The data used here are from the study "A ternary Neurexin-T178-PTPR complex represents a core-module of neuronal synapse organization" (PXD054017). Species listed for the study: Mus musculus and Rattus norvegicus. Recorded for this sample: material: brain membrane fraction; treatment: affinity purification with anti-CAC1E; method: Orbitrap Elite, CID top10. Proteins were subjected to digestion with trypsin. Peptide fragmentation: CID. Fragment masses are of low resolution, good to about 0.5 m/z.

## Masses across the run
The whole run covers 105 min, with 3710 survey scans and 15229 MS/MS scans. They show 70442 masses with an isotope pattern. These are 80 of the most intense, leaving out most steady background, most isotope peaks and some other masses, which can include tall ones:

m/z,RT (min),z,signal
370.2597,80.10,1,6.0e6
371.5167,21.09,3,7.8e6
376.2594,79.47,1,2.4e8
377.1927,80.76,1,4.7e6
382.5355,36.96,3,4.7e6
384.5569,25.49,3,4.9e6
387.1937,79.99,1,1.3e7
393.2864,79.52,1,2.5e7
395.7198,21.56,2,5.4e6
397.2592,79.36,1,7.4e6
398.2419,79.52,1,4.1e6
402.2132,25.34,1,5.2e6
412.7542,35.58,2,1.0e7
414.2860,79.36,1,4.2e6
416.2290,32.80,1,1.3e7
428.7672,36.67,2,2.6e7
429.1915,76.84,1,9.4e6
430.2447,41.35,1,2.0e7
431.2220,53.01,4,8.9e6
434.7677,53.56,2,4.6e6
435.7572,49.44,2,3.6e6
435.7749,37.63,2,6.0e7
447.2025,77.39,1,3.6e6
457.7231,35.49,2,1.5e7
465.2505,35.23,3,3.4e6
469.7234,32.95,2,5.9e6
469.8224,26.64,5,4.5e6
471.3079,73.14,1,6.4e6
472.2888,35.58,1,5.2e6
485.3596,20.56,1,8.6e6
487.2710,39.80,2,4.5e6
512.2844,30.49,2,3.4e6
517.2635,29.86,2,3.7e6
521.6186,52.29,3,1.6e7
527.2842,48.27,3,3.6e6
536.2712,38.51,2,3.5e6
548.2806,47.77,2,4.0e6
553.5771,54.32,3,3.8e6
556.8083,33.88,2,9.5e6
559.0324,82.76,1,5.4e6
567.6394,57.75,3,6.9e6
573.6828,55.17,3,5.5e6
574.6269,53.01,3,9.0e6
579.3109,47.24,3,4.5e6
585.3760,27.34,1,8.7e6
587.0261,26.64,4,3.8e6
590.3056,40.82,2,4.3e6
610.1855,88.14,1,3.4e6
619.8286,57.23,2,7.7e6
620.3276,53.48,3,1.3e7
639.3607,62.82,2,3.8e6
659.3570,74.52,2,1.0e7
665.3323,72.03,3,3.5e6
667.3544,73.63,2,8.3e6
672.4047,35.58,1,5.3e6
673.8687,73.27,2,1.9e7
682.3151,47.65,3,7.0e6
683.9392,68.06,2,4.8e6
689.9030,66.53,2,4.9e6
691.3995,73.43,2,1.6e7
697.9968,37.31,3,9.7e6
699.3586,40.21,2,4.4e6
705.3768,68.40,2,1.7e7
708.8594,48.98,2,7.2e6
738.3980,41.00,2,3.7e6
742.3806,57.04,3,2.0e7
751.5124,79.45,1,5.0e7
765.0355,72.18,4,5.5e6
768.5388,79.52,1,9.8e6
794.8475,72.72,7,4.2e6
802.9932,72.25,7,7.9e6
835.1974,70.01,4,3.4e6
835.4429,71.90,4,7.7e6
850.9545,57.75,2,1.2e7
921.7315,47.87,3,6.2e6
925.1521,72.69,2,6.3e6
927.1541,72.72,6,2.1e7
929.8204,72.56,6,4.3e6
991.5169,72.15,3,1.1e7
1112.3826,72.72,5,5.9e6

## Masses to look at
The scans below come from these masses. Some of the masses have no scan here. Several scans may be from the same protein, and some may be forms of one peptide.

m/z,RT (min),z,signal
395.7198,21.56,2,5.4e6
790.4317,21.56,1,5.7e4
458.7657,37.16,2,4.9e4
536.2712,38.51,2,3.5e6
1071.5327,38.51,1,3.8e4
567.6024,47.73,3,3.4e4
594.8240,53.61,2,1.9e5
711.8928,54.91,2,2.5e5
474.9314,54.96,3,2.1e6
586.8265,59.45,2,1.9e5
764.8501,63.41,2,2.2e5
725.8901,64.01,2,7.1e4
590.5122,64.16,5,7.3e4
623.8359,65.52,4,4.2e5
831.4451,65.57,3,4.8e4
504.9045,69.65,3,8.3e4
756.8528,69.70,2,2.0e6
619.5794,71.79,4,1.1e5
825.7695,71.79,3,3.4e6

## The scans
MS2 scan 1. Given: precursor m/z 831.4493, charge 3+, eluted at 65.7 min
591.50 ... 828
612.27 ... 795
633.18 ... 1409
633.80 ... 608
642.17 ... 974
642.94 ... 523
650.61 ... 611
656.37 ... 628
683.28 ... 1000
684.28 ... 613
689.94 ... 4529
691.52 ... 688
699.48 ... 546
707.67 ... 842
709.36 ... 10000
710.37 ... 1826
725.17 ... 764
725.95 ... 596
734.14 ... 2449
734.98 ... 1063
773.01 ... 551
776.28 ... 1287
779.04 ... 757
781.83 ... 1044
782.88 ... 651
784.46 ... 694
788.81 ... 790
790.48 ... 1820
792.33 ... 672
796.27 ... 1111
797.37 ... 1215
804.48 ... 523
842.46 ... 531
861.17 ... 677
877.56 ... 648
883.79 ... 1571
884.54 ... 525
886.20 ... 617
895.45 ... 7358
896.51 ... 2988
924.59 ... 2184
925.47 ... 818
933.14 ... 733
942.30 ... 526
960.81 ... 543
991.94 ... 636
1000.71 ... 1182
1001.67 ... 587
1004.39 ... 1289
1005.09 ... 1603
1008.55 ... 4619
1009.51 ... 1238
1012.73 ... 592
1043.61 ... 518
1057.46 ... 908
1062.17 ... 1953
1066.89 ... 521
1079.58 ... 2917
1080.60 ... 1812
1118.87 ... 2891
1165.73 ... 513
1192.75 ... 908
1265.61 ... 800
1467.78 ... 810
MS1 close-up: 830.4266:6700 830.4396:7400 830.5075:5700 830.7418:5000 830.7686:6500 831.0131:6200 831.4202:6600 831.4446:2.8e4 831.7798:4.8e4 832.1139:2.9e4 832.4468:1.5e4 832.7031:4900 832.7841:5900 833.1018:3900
Rank 1: QQLDSELQKETLAIWPHLSQK (firm, 99%)
Source protein: Voltage-dependent R-type calcium channel subunit alpha-1E (Cacna1e, Q61290, Mus musculus)
Fragment assignments: 591.50 is b10-18(2+), 612.27 is y5, 683.28 is b6-18, 707.67 is b12(2+), 709.36 is y6, 710.37 is y6 M+1, 776.28 is y13(2+), 790.48 is b14-18(2+), 796.27 is b7-18, 797.37 is b7-17, 895.45 is y7, 942.30 is b8, 1000.71 is b17-18(2+), 1004.39 is y17(2+), 1008.55 is y8, 1062.17 is y18(2+), 1079.58 is y9, 1080.60 is y9 M+1, 1118.87 is y19(2+), 1192.75 is y10

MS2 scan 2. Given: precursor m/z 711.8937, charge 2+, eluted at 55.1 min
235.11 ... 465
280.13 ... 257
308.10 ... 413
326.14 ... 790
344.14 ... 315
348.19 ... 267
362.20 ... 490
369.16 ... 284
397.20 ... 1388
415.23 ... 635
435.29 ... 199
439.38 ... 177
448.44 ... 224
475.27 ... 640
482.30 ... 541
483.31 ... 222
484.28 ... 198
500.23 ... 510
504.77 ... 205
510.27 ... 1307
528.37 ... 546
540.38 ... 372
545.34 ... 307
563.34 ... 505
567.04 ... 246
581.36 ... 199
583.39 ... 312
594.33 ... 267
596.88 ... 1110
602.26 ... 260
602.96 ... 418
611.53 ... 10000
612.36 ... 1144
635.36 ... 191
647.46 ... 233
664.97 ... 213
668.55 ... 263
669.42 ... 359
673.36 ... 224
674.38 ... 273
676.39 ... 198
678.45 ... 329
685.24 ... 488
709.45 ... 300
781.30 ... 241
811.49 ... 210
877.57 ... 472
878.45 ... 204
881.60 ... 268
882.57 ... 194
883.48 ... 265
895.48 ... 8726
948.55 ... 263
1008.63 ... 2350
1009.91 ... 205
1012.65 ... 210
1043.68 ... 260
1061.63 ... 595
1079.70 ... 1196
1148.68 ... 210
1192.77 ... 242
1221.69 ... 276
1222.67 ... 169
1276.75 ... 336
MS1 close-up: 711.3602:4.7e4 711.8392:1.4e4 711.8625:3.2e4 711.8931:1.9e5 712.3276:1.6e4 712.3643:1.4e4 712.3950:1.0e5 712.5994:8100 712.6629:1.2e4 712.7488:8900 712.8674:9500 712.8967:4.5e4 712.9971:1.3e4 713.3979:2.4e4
Compared with scan 1, the neutral mass is about 1069.55 Da lighter. The peaks in common include scan 1's y5, y6, y7, y8, y9 and y10.
Rank 1: ETLAIWPHLSQK (firm, 99%)
Source protein: Voltage-dependent R-type calcium channel subunit alpha-1E (Cacna1e, Q61290, Mus musculus)
Fragment assignments: 326.14 is b3-18, 362.20 is y3, 397.20 is b4-18, 415.23 is b4, 448.44 is y7(2+), 475.27 is y4, 504.77 is y8(2+), 510.27 is b5-18, 528.37 is b5, 540.38 is y9(2+), 594.33 is y5-18, 596.88 is y10(2+), 612.36 is y5, 647.46 is y11(2+), 709.45 is y6, 811.49 is b7, 877.57 is y7-18, 895.48 is y7, 948.55 is b8, 1008.63 is y8, 1043.68 is b9-18, 1079.70 is y9, 1148.68 is b10, 1192.77 is y10

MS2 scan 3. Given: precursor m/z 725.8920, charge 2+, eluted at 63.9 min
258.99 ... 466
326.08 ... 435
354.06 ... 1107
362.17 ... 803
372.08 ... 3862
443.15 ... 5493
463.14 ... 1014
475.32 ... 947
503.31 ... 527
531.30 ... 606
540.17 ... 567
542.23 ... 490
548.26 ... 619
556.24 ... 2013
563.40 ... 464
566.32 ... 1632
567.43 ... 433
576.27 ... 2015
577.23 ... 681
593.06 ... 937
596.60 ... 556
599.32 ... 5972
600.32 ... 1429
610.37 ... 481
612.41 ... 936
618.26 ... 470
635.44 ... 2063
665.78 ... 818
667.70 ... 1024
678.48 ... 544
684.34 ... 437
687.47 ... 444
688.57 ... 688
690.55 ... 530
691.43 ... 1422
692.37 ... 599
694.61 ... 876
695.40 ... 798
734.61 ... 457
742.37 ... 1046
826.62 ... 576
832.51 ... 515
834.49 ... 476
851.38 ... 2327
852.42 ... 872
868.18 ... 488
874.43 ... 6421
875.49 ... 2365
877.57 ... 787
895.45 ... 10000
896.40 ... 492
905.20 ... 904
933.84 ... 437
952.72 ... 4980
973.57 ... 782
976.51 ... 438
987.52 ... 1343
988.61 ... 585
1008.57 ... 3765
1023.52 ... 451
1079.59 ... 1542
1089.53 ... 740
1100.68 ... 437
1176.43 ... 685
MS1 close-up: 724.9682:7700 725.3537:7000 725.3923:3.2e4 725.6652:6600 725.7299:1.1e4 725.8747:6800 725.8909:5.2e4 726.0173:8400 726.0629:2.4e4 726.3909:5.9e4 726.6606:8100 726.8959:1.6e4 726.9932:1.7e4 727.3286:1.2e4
Against scan 2, this peptide measures about 28.00 Da heavier. Recurring here: scan 2's y3, y4, y5, y7, y8 and y9. Moved by the same mass: scan 2's b4 to 443.15, b5 to 556.24, b8 to 976.51.
Rank 1: (fo)-ETLAIWPHLSQK (good, 85%)
Source protein: Voltage-dependent R-type calcium channel subunit alpha-1E (Cacna1e, Q61290, Mus musculus)
Fragment assignments: 258.99 is b2, 354.06 is b3-18, 362.17 is y3, 372.08 is b3, 443.15 is b4, 475.32 is y4, 556.24 is b5, 612.41 is y5, 691.43 is y6-18, 742.37 is b6, 895.45 is y7, 896.40 is y7 M+1, 976.51 is b8, 1008.57 is y8, 1079.59 is y9, 1089.53 is b9

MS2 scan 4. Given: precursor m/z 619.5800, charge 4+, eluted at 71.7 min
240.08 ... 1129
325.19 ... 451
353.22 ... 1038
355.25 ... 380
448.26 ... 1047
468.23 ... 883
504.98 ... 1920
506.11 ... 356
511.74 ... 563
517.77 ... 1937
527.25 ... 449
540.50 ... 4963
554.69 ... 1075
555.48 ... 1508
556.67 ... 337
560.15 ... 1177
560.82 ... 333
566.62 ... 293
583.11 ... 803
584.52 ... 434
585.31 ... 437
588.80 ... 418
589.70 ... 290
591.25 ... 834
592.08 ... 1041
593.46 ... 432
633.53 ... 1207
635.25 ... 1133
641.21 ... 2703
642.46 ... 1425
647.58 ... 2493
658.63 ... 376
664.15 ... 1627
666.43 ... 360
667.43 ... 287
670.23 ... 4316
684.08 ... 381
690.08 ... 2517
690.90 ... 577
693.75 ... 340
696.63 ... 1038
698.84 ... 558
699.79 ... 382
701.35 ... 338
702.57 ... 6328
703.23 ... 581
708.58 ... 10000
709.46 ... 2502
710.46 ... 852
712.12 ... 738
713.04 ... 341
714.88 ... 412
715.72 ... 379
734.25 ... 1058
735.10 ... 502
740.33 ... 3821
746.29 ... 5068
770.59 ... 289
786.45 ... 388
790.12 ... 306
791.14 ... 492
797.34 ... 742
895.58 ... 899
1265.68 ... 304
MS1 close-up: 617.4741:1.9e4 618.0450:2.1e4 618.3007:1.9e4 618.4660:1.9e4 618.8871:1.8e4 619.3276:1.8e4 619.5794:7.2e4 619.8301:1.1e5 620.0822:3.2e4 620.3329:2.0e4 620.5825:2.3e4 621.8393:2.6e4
Relative to scan 2, this peptide measures about 1052.52 Da heavier. Recurring here: scan 2's y7, y7(2+), y8(2+), y9(2+) and y11(2+).
Rank 1: (pyro)-QQLDSELQKETLAIWPHLSQK (firm, 99%)
Source protein: Voltage-dependent R-type calcium channel subunit alpha-1E (Cacna1e, Q61290, Mus musculus)
Fragment assignments: 240.08 is b2, 325.19 is a3, 353.22 is b3, 355.25 is y6(2+), 448.26 is y7(2+), 468.23 is b4, 504.98 is y8(2+), 517.77 is y13(3+), 540.50 is y9(2+), 555.48 is b5, 556.67 is b5 M+1, 583.11 is b10-18(2+), 592.08 is b10(2+), 633.53 is b11-18(2+), 641.21 is y16(3+), 642.46 is b11(2+), 647.58 is y11(2+), 666.43 is b6-18, 670.23 is y17(3+), 690.08 is b12-18(2+), 698.84 is b12(2+), 708.58 is y18(3+), 712.12 is y12(2+), 734.25 is b13(2+), 740.33 is y19-18(3+), 746.29 is y19(3+), 791.14 is b14(2+), 797.34 is b7, 895.58 is y7, 1265.68 is b11-18

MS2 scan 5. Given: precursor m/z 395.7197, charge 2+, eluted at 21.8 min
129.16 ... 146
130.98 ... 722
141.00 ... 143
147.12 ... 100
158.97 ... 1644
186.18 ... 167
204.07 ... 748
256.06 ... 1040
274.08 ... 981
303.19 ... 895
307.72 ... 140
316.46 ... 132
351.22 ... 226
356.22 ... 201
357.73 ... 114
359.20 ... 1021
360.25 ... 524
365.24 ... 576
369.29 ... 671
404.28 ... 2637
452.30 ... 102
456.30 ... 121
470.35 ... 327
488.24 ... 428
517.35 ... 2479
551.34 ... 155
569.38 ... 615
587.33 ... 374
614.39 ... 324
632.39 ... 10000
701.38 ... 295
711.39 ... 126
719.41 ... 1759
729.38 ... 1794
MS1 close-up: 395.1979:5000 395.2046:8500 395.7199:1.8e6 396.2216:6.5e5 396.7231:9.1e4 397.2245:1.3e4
Rank 1: ASDLTVGK (firm, 99%)
Source protein: Voltage-dependent R-type calcium channel subunit alpha-1E (Cacna1e, Q61290, Mus musculus)
Fragment assignments: 129.16 is y1-18, 130.98 is a2, 147.12 is y1, 158.97 is b2, 186.18 is y2-18, 204.07 is y2, 256.06 is b3-18, 274.08 is b3, 303.19 is y3, 351.22 is y7-18(2+), 359.20 is a4, 369.29 is b4-18, 404.28 is y4, 470.35 is b5-18, 488.24 is b5, 517.35 is y5, 569.38 is b6-18, 587.33 is b6, 614.39 is y6-18, 632.39 is y6, 701.38 is y7-18, 719.41 is y7

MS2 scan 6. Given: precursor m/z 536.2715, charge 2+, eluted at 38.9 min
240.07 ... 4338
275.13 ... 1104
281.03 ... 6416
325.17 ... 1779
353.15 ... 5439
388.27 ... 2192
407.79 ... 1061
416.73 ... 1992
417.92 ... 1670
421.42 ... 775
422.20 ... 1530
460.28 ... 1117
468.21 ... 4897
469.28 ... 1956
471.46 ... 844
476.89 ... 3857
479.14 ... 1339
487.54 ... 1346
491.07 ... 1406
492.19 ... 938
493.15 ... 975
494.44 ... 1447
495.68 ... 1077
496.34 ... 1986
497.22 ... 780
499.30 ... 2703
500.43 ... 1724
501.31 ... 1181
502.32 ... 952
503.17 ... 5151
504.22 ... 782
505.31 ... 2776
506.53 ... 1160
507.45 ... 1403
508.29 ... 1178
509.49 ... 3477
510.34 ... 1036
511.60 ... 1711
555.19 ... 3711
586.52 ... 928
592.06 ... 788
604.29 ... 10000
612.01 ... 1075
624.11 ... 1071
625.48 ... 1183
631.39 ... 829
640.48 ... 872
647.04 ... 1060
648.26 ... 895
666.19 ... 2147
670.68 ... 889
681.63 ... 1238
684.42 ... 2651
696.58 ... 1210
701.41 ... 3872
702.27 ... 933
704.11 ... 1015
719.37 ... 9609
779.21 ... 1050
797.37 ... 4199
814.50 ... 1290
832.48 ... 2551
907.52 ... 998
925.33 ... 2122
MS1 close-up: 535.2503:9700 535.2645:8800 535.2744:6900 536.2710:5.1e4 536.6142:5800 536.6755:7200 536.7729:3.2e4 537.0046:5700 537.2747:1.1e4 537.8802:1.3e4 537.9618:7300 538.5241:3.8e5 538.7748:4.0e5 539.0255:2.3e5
Compared with scan 4, the neutral mass is about 1403.76 Da lighter. Shared peaks include that scan's b2, b3, b4, b5 and b7.
Rank 1: (pyro)-QQLDSELQK (firm, 99%)
Source protein: Voltage-dependent R-type calcium channel subunit alpha-1E (Cacna1e, Q61290, Mus musculus)
Fragment assignments: 240.07 is b2, 275.13 is y2, 325.17 is a3, 353.15 is b3, 388.27 is y3, 416.73 is y7(2+), 468.21 is b4, 469.28 is b4 M+1, 499.30 is y4-18, 555.19 is b5, 604.29 is y5, 666.19 is b6-18, 684.42 is b6, 719.37 is y6, 797.37 is b7, 832.48 is y7, 907.52 is b8-18

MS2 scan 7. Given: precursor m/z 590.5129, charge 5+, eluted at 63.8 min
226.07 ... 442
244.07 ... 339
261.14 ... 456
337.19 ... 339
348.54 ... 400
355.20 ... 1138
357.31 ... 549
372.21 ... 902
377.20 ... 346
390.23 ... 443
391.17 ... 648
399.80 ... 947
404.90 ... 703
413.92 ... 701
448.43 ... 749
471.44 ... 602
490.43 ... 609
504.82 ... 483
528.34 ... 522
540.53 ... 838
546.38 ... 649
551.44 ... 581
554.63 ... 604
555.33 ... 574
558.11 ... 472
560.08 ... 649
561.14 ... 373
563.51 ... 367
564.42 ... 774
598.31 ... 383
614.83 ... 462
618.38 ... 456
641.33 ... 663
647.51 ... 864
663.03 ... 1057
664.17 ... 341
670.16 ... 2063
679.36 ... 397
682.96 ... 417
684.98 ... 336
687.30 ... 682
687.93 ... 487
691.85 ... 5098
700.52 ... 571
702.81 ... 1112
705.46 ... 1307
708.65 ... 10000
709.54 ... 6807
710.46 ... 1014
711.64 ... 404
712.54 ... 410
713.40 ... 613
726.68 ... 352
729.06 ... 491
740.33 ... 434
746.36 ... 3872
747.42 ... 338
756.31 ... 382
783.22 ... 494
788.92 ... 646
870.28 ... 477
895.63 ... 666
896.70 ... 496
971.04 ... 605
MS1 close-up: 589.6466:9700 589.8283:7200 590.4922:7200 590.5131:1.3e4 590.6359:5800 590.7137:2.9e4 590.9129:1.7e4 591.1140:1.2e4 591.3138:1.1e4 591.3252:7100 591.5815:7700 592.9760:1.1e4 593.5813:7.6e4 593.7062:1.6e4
Relative to scan 4, this peptide measures about 473.24 Da heavier. The peaks in common include that scan's y6(2+), y9(2+), y11(2+), y17(3+), y18(3+) and y19(3+). Shifted by that mass: scan 4's b2 to 713.40 (b7 here).
Rank 1: GGADRQQLDSELQKETLAIWPHLSQK (firm, 99%)
Source protein: Voltage-dependent R-type calcium channel subunit alpha-1E (Cacna1e, Q61290, Mus musculus)
Fragment assignments: 355.20 is y6(2+), 540.53 is y9(2+), 647.51 is y11(2+), 670.16 is y17(3+), 708.65 is y18(3+), 713.40 is b7, 746.36 is y19(3+)

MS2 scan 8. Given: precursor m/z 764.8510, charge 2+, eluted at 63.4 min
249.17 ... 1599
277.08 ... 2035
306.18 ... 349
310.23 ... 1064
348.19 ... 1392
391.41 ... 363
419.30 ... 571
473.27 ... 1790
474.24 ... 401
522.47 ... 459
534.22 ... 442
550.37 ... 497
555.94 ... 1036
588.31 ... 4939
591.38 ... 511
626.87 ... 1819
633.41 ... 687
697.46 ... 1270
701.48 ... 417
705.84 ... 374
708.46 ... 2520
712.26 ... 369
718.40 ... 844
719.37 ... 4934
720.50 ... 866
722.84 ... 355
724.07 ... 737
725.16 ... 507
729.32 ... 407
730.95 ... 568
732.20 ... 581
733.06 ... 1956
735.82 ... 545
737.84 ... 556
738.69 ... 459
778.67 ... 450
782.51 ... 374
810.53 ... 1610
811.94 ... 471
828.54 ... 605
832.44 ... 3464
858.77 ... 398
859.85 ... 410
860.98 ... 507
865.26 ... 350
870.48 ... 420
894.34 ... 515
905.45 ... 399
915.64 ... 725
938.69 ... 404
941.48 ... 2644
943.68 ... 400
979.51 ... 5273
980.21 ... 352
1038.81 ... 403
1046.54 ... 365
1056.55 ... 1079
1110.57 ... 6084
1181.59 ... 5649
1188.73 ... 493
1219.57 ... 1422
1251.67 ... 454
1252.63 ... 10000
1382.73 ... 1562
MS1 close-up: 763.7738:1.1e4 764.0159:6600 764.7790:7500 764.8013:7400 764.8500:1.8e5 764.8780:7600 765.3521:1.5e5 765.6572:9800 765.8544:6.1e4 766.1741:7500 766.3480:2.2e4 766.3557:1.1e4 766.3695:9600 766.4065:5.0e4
Rank 1: IYAAMM(ox)IMDYYK (firm, 99%)
Source protein: Voltage-dependent R-type calcium channel subunit alpha-1E (Cacna1e, Q61290, Mus musculus)
Fragment assignments: 249.17 is a2, 277.08 is b2, 310.23 is y2, 348.19 is b3, 391.41 is a4, 419.30 is b4, 473.27 is y3, 474.24 is y3 M+1, 522.47 is a5, 550.37 is b5, 555.94 is y8(2+), 588.31 is y4, 591.38 is y9(2+), 626.87 is y10(2+), 697.46 is b6, 708.46 is y11(2+), 719.37 is y5, 720.50 is y5 M+1, 782.51 is a7, 810.53 is b7, 832.44 is y6, 941.48 is b8, 979.51 is y7, 1056.55 is b9, 1110.57 is y8, 1181.59 is y9, 1219.57 is b10, 1252.63 is y10, 1382.73 is b11

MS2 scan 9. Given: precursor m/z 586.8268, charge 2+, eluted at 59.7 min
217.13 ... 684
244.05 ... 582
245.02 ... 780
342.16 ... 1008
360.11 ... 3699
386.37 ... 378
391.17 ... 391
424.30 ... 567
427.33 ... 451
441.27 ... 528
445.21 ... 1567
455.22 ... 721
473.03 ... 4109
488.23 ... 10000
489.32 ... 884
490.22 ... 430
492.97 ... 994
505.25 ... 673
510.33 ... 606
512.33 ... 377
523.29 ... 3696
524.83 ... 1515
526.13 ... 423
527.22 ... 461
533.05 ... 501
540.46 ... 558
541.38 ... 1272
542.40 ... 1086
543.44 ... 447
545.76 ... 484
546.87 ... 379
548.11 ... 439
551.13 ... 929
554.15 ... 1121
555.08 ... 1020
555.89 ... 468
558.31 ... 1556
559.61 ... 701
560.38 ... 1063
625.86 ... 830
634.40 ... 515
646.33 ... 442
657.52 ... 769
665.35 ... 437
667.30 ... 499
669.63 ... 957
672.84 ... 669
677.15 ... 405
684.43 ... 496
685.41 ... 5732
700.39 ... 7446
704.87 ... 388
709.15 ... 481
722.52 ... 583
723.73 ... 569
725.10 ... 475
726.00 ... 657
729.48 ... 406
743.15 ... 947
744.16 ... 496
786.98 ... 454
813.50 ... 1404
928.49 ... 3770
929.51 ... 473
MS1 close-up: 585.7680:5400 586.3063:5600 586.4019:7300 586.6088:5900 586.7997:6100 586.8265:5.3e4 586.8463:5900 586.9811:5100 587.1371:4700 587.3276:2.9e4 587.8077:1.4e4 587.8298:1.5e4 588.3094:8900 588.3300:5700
Rank 1: MLDLLVPM(ox)PK (firm, 99%)
Source protein: Voltage-dependent R-type calcium channel subunit alpha-1E (Cacna1e, Q61290, Mus musculus)
Fragment assignments: 217.13 is a2, 244.05 is y2, 245.02 is b2, 342.16 is b3-18, 360.11 is b3, 391.17 is y3, 445.21 is a4, 455.22 is b4-18, 473.03 is b4, 488.23 is y4, 489.32 is y4 M+1, 558.31 is a5, 667.30 is b6-18, 685.41 is b6, 700.39 is y6, 813.50 is y7, 928.49 is y8

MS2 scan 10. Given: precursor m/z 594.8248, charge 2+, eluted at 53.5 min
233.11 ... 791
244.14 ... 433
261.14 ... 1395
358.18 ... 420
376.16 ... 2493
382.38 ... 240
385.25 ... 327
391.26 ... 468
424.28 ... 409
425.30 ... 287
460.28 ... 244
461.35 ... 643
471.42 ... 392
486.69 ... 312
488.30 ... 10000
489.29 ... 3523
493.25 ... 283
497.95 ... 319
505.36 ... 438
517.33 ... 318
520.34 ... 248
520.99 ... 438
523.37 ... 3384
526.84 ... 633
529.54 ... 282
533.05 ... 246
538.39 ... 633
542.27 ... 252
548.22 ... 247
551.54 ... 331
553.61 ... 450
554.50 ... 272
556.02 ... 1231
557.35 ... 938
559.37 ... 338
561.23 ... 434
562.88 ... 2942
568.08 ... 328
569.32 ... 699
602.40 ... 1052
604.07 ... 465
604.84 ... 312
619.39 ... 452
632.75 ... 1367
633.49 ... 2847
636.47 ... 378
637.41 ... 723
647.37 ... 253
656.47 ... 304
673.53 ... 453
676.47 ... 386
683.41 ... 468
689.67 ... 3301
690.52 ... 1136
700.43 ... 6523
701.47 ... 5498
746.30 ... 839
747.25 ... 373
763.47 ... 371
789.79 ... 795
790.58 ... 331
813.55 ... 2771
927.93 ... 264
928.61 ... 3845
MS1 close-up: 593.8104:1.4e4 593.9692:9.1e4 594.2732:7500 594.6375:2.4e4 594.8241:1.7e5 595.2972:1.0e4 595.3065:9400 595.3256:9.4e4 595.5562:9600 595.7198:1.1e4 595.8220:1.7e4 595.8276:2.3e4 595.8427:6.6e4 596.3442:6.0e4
Compared with scan 9, the neutral mass is about 16.00 Da heavier. The peaks in common include that scan's y3, y4, y6, y7 and y8. Moved by the same mass: scan 9's b2 to 261.14, b3 to 376.16.
Rank 1: M(ox)LDLLVPM(ox)PK (firm, 99%)
Source protein: Voltage-dependent R-type calcium channel subunit alpha-1E (Cacna1e, Q61290, Mus musculus)
Fragment assignments: 233.11 is a2, 261.14 is b2, 358.18 is b3-18, 376.16 is b3, 391.26 is y3, 461.35 is a4, 488.30 is y4, 569.32 is y5-18, 602.40 is b5, 700.43 is y6, 813.55 is y7, 928.61 is y8

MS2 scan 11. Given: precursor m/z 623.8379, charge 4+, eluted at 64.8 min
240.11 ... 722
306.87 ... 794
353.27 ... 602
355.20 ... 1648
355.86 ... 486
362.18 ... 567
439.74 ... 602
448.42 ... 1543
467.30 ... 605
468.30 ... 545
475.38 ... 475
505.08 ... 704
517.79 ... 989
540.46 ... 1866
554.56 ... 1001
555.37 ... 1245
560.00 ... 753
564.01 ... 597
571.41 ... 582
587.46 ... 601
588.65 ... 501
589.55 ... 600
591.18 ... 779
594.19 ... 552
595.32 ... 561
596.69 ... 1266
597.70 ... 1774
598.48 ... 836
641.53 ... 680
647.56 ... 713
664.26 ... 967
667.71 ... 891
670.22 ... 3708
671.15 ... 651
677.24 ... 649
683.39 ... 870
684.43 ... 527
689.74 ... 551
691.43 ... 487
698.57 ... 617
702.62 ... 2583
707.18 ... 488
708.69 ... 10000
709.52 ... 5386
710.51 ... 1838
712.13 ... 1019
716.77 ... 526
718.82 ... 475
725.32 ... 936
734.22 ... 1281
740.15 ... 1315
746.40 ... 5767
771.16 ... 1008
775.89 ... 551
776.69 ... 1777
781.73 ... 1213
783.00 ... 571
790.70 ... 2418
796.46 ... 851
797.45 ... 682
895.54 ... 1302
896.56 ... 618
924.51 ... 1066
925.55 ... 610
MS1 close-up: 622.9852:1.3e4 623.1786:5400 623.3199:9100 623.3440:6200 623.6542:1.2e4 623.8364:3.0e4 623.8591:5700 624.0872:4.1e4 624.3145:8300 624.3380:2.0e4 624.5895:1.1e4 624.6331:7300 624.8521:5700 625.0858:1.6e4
Against scan 4, the neutral mass is about 17.03 Da heavier. Shared peaks include scan 4's y7(2+), y9(2+), y11(2+), y12(2+), y13(3+), y17(3+), y18(3+) and y19(3+).
Rank 1: QQLDSELQKETLAIWPHLSQK (firm, 99%)
Source protein: Voltage-dependent R-type calcium channel subunit alpha-1E (Cacna1e, Q61290, Mus musculus)
Fragment assignments: 240.11 is b2-17, 353.27 is b3-17, 355.20 is y6(2+), 362.18 is y3, 448.42 is y7(2+), 467.30 is b4-18, 475.38 is y4, 517.79 is y13(3+), 540.46 is y9(2+), 595.32 is y5-17, 596.69 is y10(2+), 647.56 is y11(2+), 670.22 is y17(3+), 683.39 is b6-18, 691.43 is y6-18, 708.69 is y18(3+), 712.13 is y12(2+), 746.40 is y19(3+), 775.89 is y13(2+), 790.70 is b14-18(2+), 796.46 is b7-18, 895.54 is y7, 924.51 is b8-18, 925.55 is b8-18 M+1

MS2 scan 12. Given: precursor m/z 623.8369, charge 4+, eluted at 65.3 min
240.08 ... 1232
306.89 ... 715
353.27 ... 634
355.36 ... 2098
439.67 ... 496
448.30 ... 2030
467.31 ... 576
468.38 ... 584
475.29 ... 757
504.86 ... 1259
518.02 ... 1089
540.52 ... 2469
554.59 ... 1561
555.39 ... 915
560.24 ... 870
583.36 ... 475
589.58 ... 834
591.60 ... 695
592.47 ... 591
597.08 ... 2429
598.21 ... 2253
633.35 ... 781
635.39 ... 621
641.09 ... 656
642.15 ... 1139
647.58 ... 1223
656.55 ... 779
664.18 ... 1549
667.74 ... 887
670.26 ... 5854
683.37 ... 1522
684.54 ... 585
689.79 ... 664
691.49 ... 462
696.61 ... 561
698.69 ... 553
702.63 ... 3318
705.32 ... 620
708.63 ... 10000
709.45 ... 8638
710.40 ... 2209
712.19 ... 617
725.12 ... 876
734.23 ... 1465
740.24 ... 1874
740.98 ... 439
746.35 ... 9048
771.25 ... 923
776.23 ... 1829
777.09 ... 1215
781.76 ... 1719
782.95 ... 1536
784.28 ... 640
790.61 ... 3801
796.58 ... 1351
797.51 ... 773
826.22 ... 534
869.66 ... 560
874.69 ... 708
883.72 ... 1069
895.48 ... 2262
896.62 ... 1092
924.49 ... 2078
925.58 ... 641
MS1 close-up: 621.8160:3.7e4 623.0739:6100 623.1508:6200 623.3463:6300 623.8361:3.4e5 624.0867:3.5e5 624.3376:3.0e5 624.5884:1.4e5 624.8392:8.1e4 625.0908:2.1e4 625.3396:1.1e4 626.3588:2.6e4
Same precursor as scan 11. Recurring here: scan 11's y7(2+), y9(2+), y10(2+), y11(2+), y13(2+), y17(3+), y18(3+) and y19(3+).
Rank 1: QQLDSELQKETLAIWPHLSQK (firm, 99%)
Source protein: Voltage-dependent R-type calcium channel subunit alpha-1E (Cacna1e, Q61290, Mus musculus)
Fragment assignments: 240.08 is b2-17, 353.27 is b3-17, 355.36 is y6(2+), 448.30 is y7(2+), 467.31 is b4-18, 475.29 is y4, 504.86 is y8(2+), 540.52 is y9(2+), 597.08 is y10(2+), 647.58 is y11(2+), 670.26 is y17(3+), 683.37 is b6-18, 684.54 is b6-18 M+1, 708.63 is y18(3+), 740.24 is b19(3+) or y19-18(3+), 746.35 is y19(3+), 776.23 is y13(2+), 790.61 is b14-18(2+), 895.48 is y7, 924.49 is b8-18, 925.58 is b8-18 M+1

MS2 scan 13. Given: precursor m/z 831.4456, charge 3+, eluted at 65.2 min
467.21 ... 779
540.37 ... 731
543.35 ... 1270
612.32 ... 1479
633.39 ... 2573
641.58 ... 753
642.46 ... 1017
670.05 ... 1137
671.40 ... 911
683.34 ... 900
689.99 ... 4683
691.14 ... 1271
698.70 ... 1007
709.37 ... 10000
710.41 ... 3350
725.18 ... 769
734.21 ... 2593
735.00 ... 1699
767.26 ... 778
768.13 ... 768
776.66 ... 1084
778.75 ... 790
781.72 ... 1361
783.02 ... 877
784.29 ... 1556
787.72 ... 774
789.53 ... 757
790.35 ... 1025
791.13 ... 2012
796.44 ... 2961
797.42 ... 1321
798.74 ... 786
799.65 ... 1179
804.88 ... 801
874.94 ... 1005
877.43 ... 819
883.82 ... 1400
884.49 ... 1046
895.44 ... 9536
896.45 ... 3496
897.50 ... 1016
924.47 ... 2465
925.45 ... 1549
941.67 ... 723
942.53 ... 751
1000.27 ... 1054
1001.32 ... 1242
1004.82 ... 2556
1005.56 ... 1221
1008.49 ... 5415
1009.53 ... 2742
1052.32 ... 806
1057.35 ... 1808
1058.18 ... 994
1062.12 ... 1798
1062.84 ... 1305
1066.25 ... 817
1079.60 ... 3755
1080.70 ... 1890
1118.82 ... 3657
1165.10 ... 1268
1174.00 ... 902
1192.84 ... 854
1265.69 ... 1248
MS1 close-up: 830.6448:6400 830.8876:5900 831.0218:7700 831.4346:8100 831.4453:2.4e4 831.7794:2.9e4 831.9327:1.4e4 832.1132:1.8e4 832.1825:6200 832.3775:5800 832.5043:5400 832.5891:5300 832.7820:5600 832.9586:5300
The same precursor as scan 1 and at about the same time. Recurring here: that scan's y5, y6, y7, y8, y9, y17(2+), y18(2+) and y19(2+).
Rank 1: QQLDSELQKETLAIWPHLSQK (firm, 99%)
Source protein: Voltage-dependent R-type calcium channel subunit alpha-1E (Cacna1e, Q61290, Mus musculus)
Fragment assignments: 467.21 is b4-18, 540.37 is y9(2+), 612.32 is y5, 709.37 is y6, 710.41 is y6 M+1, 790.35 is b14-18(2+), 799.65 is b14(2+), 877.43 is y7-18, 895.44 is y7, 924.47 is b8-18, 942.53 is b8, 1004.82 is y17(2+), 1008.49 is y8, 1062.12 is y18(2+), 1066.25 is b18(2+), 1079.60 is y9, 1080.70 is y9 M+1, 1118.82 is y19(2+)

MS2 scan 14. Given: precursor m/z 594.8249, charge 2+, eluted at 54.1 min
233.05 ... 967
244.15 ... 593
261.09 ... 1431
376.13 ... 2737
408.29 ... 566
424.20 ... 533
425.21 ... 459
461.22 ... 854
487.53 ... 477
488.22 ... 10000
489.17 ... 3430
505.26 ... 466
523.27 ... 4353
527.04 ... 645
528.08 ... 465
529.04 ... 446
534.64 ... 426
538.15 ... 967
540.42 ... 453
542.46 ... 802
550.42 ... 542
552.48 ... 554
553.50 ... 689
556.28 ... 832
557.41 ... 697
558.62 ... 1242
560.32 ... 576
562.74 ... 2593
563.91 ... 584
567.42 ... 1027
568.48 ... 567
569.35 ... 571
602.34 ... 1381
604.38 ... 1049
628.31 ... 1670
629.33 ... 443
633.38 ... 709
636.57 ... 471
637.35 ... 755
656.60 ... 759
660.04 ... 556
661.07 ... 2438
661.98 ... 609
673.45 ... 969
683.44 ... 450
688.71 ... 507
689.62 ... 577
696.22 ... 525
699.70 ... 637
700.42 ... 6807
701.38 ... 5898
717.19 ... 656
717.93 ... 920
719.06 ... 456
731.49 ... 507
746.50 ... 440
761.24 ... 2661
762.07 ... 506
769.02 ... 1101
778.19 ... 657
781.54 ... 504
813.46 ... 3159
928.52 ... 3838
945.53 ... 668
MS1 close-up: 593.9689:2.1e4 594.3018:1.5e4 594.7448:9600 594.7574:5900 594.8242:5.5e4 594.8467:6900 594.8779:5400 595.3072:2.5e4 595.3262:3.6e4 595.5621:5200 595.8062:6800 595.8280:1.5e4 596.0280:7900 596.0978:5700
Same precursor as scan 10. Recurring here: scan 10's b2, b3, b5, y4, y6, y7 and y8.
Rank 1: M(ox)LDLLVPM(ox)PK (firm, 99%)
Source protein: Voltage-dependent R-type calcium channel subunit alpha-1E (Cacna1e, Q61290, Mus musculus)
Fragment assignments: 233.05 is a2, 244.15 is y2, 261.09 is b2, 376.13 is b3, 461.22 is a4, 488.22 is y4, 602.34 is b5, 700.42 is y6, 813.46 is y7, 928.52 is y8, 945.53 is b8

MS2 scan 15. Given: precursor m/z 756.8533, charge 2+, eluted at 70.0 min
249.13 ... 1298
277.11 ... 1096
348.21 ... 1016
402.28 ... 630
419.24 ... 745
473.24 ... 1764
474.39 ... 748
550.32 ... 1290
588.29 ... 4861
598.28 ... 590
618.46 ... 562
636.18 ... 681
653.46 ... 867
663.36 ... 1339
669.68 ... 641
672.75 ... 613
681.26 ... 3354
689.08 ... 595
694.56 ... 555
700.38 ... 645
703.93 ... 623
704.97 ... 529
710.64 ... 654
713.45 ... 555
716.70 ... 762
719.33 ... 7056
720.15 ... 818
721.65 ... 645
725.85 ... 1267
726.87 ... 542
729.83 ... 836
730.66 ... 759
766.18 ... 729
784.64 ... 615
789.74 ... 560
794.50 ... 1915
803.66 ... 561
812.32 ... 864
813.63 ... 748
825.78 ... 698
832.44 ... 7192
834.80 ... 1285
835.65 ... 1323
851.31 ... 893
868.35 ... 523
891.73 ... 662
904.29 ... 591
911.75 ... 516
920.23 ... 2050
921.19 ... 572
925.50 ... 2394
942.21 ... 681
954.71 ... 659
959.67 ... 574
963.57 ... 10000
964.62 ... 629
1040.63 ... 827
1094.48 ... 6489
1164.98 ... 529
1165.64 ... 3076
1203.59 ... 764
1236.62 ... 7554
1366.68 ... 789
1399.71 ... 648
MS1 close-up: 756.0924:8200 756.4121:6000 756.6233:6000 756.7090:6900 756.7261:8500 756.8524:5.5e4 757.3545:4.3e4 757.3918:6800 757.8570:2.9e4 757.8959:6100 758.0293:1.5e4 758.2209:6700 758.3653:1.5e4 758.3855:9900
Compared with scan 8, the neutral mass is about 16.00 Da lighter. Recurring here: that scan's b2, b3, b4, b5, y3, y4, y5 and y6. Moved by the same mass: that scan's b6 to 681.26, b7 to 794.50, b8 to 925.50, b9 to 1040.63, b10 to 1203.59.
Rank 1: IYAAMMIMDYYK (firm, 99%)
Source protein: Voltage-dependent R-type calcium channel subunit alpha-1E (Cacna1e, Q61290, Mus musculus)
Fragment assignments: 249.13 is a2, 277.11 is b2, 348.21 is b3, 402.28 is b4-17, 419.24 is b4, 473.24 is y3, 474.39 is y3 M+1, 550.32 is b5, 588.29 is y4, 663.36 is b6-18, 681.26 is b6, 700.38 is y11(2+), 719.33 is y5, 720.15 is y5 M+1, 794.50 is b7, 832.44 is y6, 925.50 is b8, 963.57 is y7, 964.62 is y7 M+1, 1040.63 is b9, 1094.48 is y8, 1165.64 is y9, 1203.59 is b10, 1236.62 is y10, 1366.68 is b11, 1399.71 is y11

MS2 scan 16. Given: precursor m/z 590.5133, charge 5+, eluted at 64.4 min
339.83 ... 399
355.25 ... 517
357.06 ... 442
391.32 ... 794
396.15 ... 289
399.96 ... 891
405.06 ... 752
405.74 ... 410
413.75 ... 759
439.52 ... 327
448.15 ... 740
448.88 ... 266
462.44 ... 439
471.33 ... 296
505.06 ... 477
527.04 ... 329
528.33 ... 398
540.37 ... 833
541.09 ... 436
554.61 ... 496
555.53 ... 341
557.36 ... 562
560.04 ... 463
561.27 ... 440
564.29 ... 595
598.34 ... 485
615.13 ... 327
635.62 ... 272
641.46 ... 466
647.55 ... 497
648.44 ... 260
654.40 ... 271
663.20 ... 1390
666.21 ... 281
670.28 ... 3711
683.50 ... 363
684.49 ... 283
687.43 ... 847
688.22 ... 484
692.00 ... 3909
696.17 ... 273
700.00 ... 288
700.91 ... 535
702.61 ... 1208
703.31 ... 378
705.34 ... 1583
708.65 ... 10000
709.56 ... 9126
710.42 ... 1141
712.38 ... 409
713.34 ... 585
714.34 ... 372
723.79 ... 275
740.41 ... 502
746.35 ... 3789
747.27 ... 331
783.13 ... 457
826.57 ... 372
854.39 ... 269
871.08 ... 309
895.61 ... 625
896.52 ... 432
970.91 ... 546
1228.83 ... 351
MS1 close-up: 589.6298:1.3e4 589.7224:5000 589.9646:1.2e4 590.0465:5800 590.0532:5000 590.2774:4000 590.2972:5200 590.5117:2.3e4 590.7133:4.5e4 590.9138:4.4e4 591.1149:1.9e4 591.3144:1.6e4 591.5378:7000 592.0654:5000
Same precursor as scan 7. Recurring here: that scan's b7, y9(2+), y17(3+), y18(3+) and y19(3+).
Rank 1: GGADRQQLDSELQKETLAIWPHLSQK (firm, 99%)
Source protein: Voltage-dependent R-type calcium channel subunit alpha-1E (Cacna1e, Q61290, Mus musculus)
Fragment assignments: 540.37 is y9(2+), 670.28 is y17(3+), 700.00 is b13(2+), 702.61 is y18-18(3+), 708.65 is y18(3+), 713.34 is b7, 746.35 is y19(3+), 826.57 is b8, 895.61 is y7

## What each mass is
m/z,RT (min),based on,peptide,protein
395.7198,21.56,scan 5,ASDLTVGK,Cacna1e
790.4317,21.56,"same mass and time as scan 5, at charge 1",ASDLTVGK,Cacna1e
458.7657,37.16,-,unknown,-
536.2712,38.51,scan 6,(pyro)-QQLDSELQK,Cacna1e
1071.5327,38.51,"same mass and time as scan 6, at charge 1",(pyro)-QQLDSELQK,Cacna1e
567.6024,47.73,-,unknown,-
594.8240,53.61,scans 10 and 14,M(ox)LDLLVPM(ox)PK,Cacna1e
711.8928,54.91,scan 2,ETLAIWPHLSQK,Cacna1e
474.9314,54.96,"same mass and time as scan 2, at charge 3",ETLAIWPHLSQK,Cacna1e
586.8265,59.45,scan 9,MLDLLVPM(ox)PK,Cacna1e
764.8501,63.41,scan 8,IYAAMM(ox)IMDYYK,Cacna1e
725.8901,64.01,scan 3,(fo)-ETLAIWPHLSQK,Cacna1e
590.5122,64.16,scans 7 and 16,GGADRQQLDSELQKETLAIWPHLSQK,Cacna1e
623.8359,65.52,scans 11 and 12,QQLDSELQKETLAIWPHLSQK,Cacna1e
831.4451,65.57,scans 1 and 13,QQLDSELQKETLAIWPHLSQK,Cacna1e
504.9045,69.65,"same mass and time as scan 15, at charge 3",IYAAMMIMDYYK,Cacna1e
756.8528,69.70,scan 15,IYAAMMIMDYYK,Cacna1e
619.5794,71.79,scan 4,(pyro)-QQLDSELQKETLAIWPHLSQK,Cacna1e
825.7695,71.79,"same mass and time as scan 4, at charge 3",(pyro)-QQLDSELQKETLAIWPHLSQK,Cacna1e

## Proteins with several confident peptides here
- Scans 1, 2, 3, 4, 5, 6, 7, 8, 9, 10, 11, 12, 13, 14, 15 and 16: 7 peptides of Voltage-dependent R-type calcium channel subunit alpha-1E (Cacna1e, Q61290, Mus musculus). These scans cover residues 1827-1882 of its 2272 residues.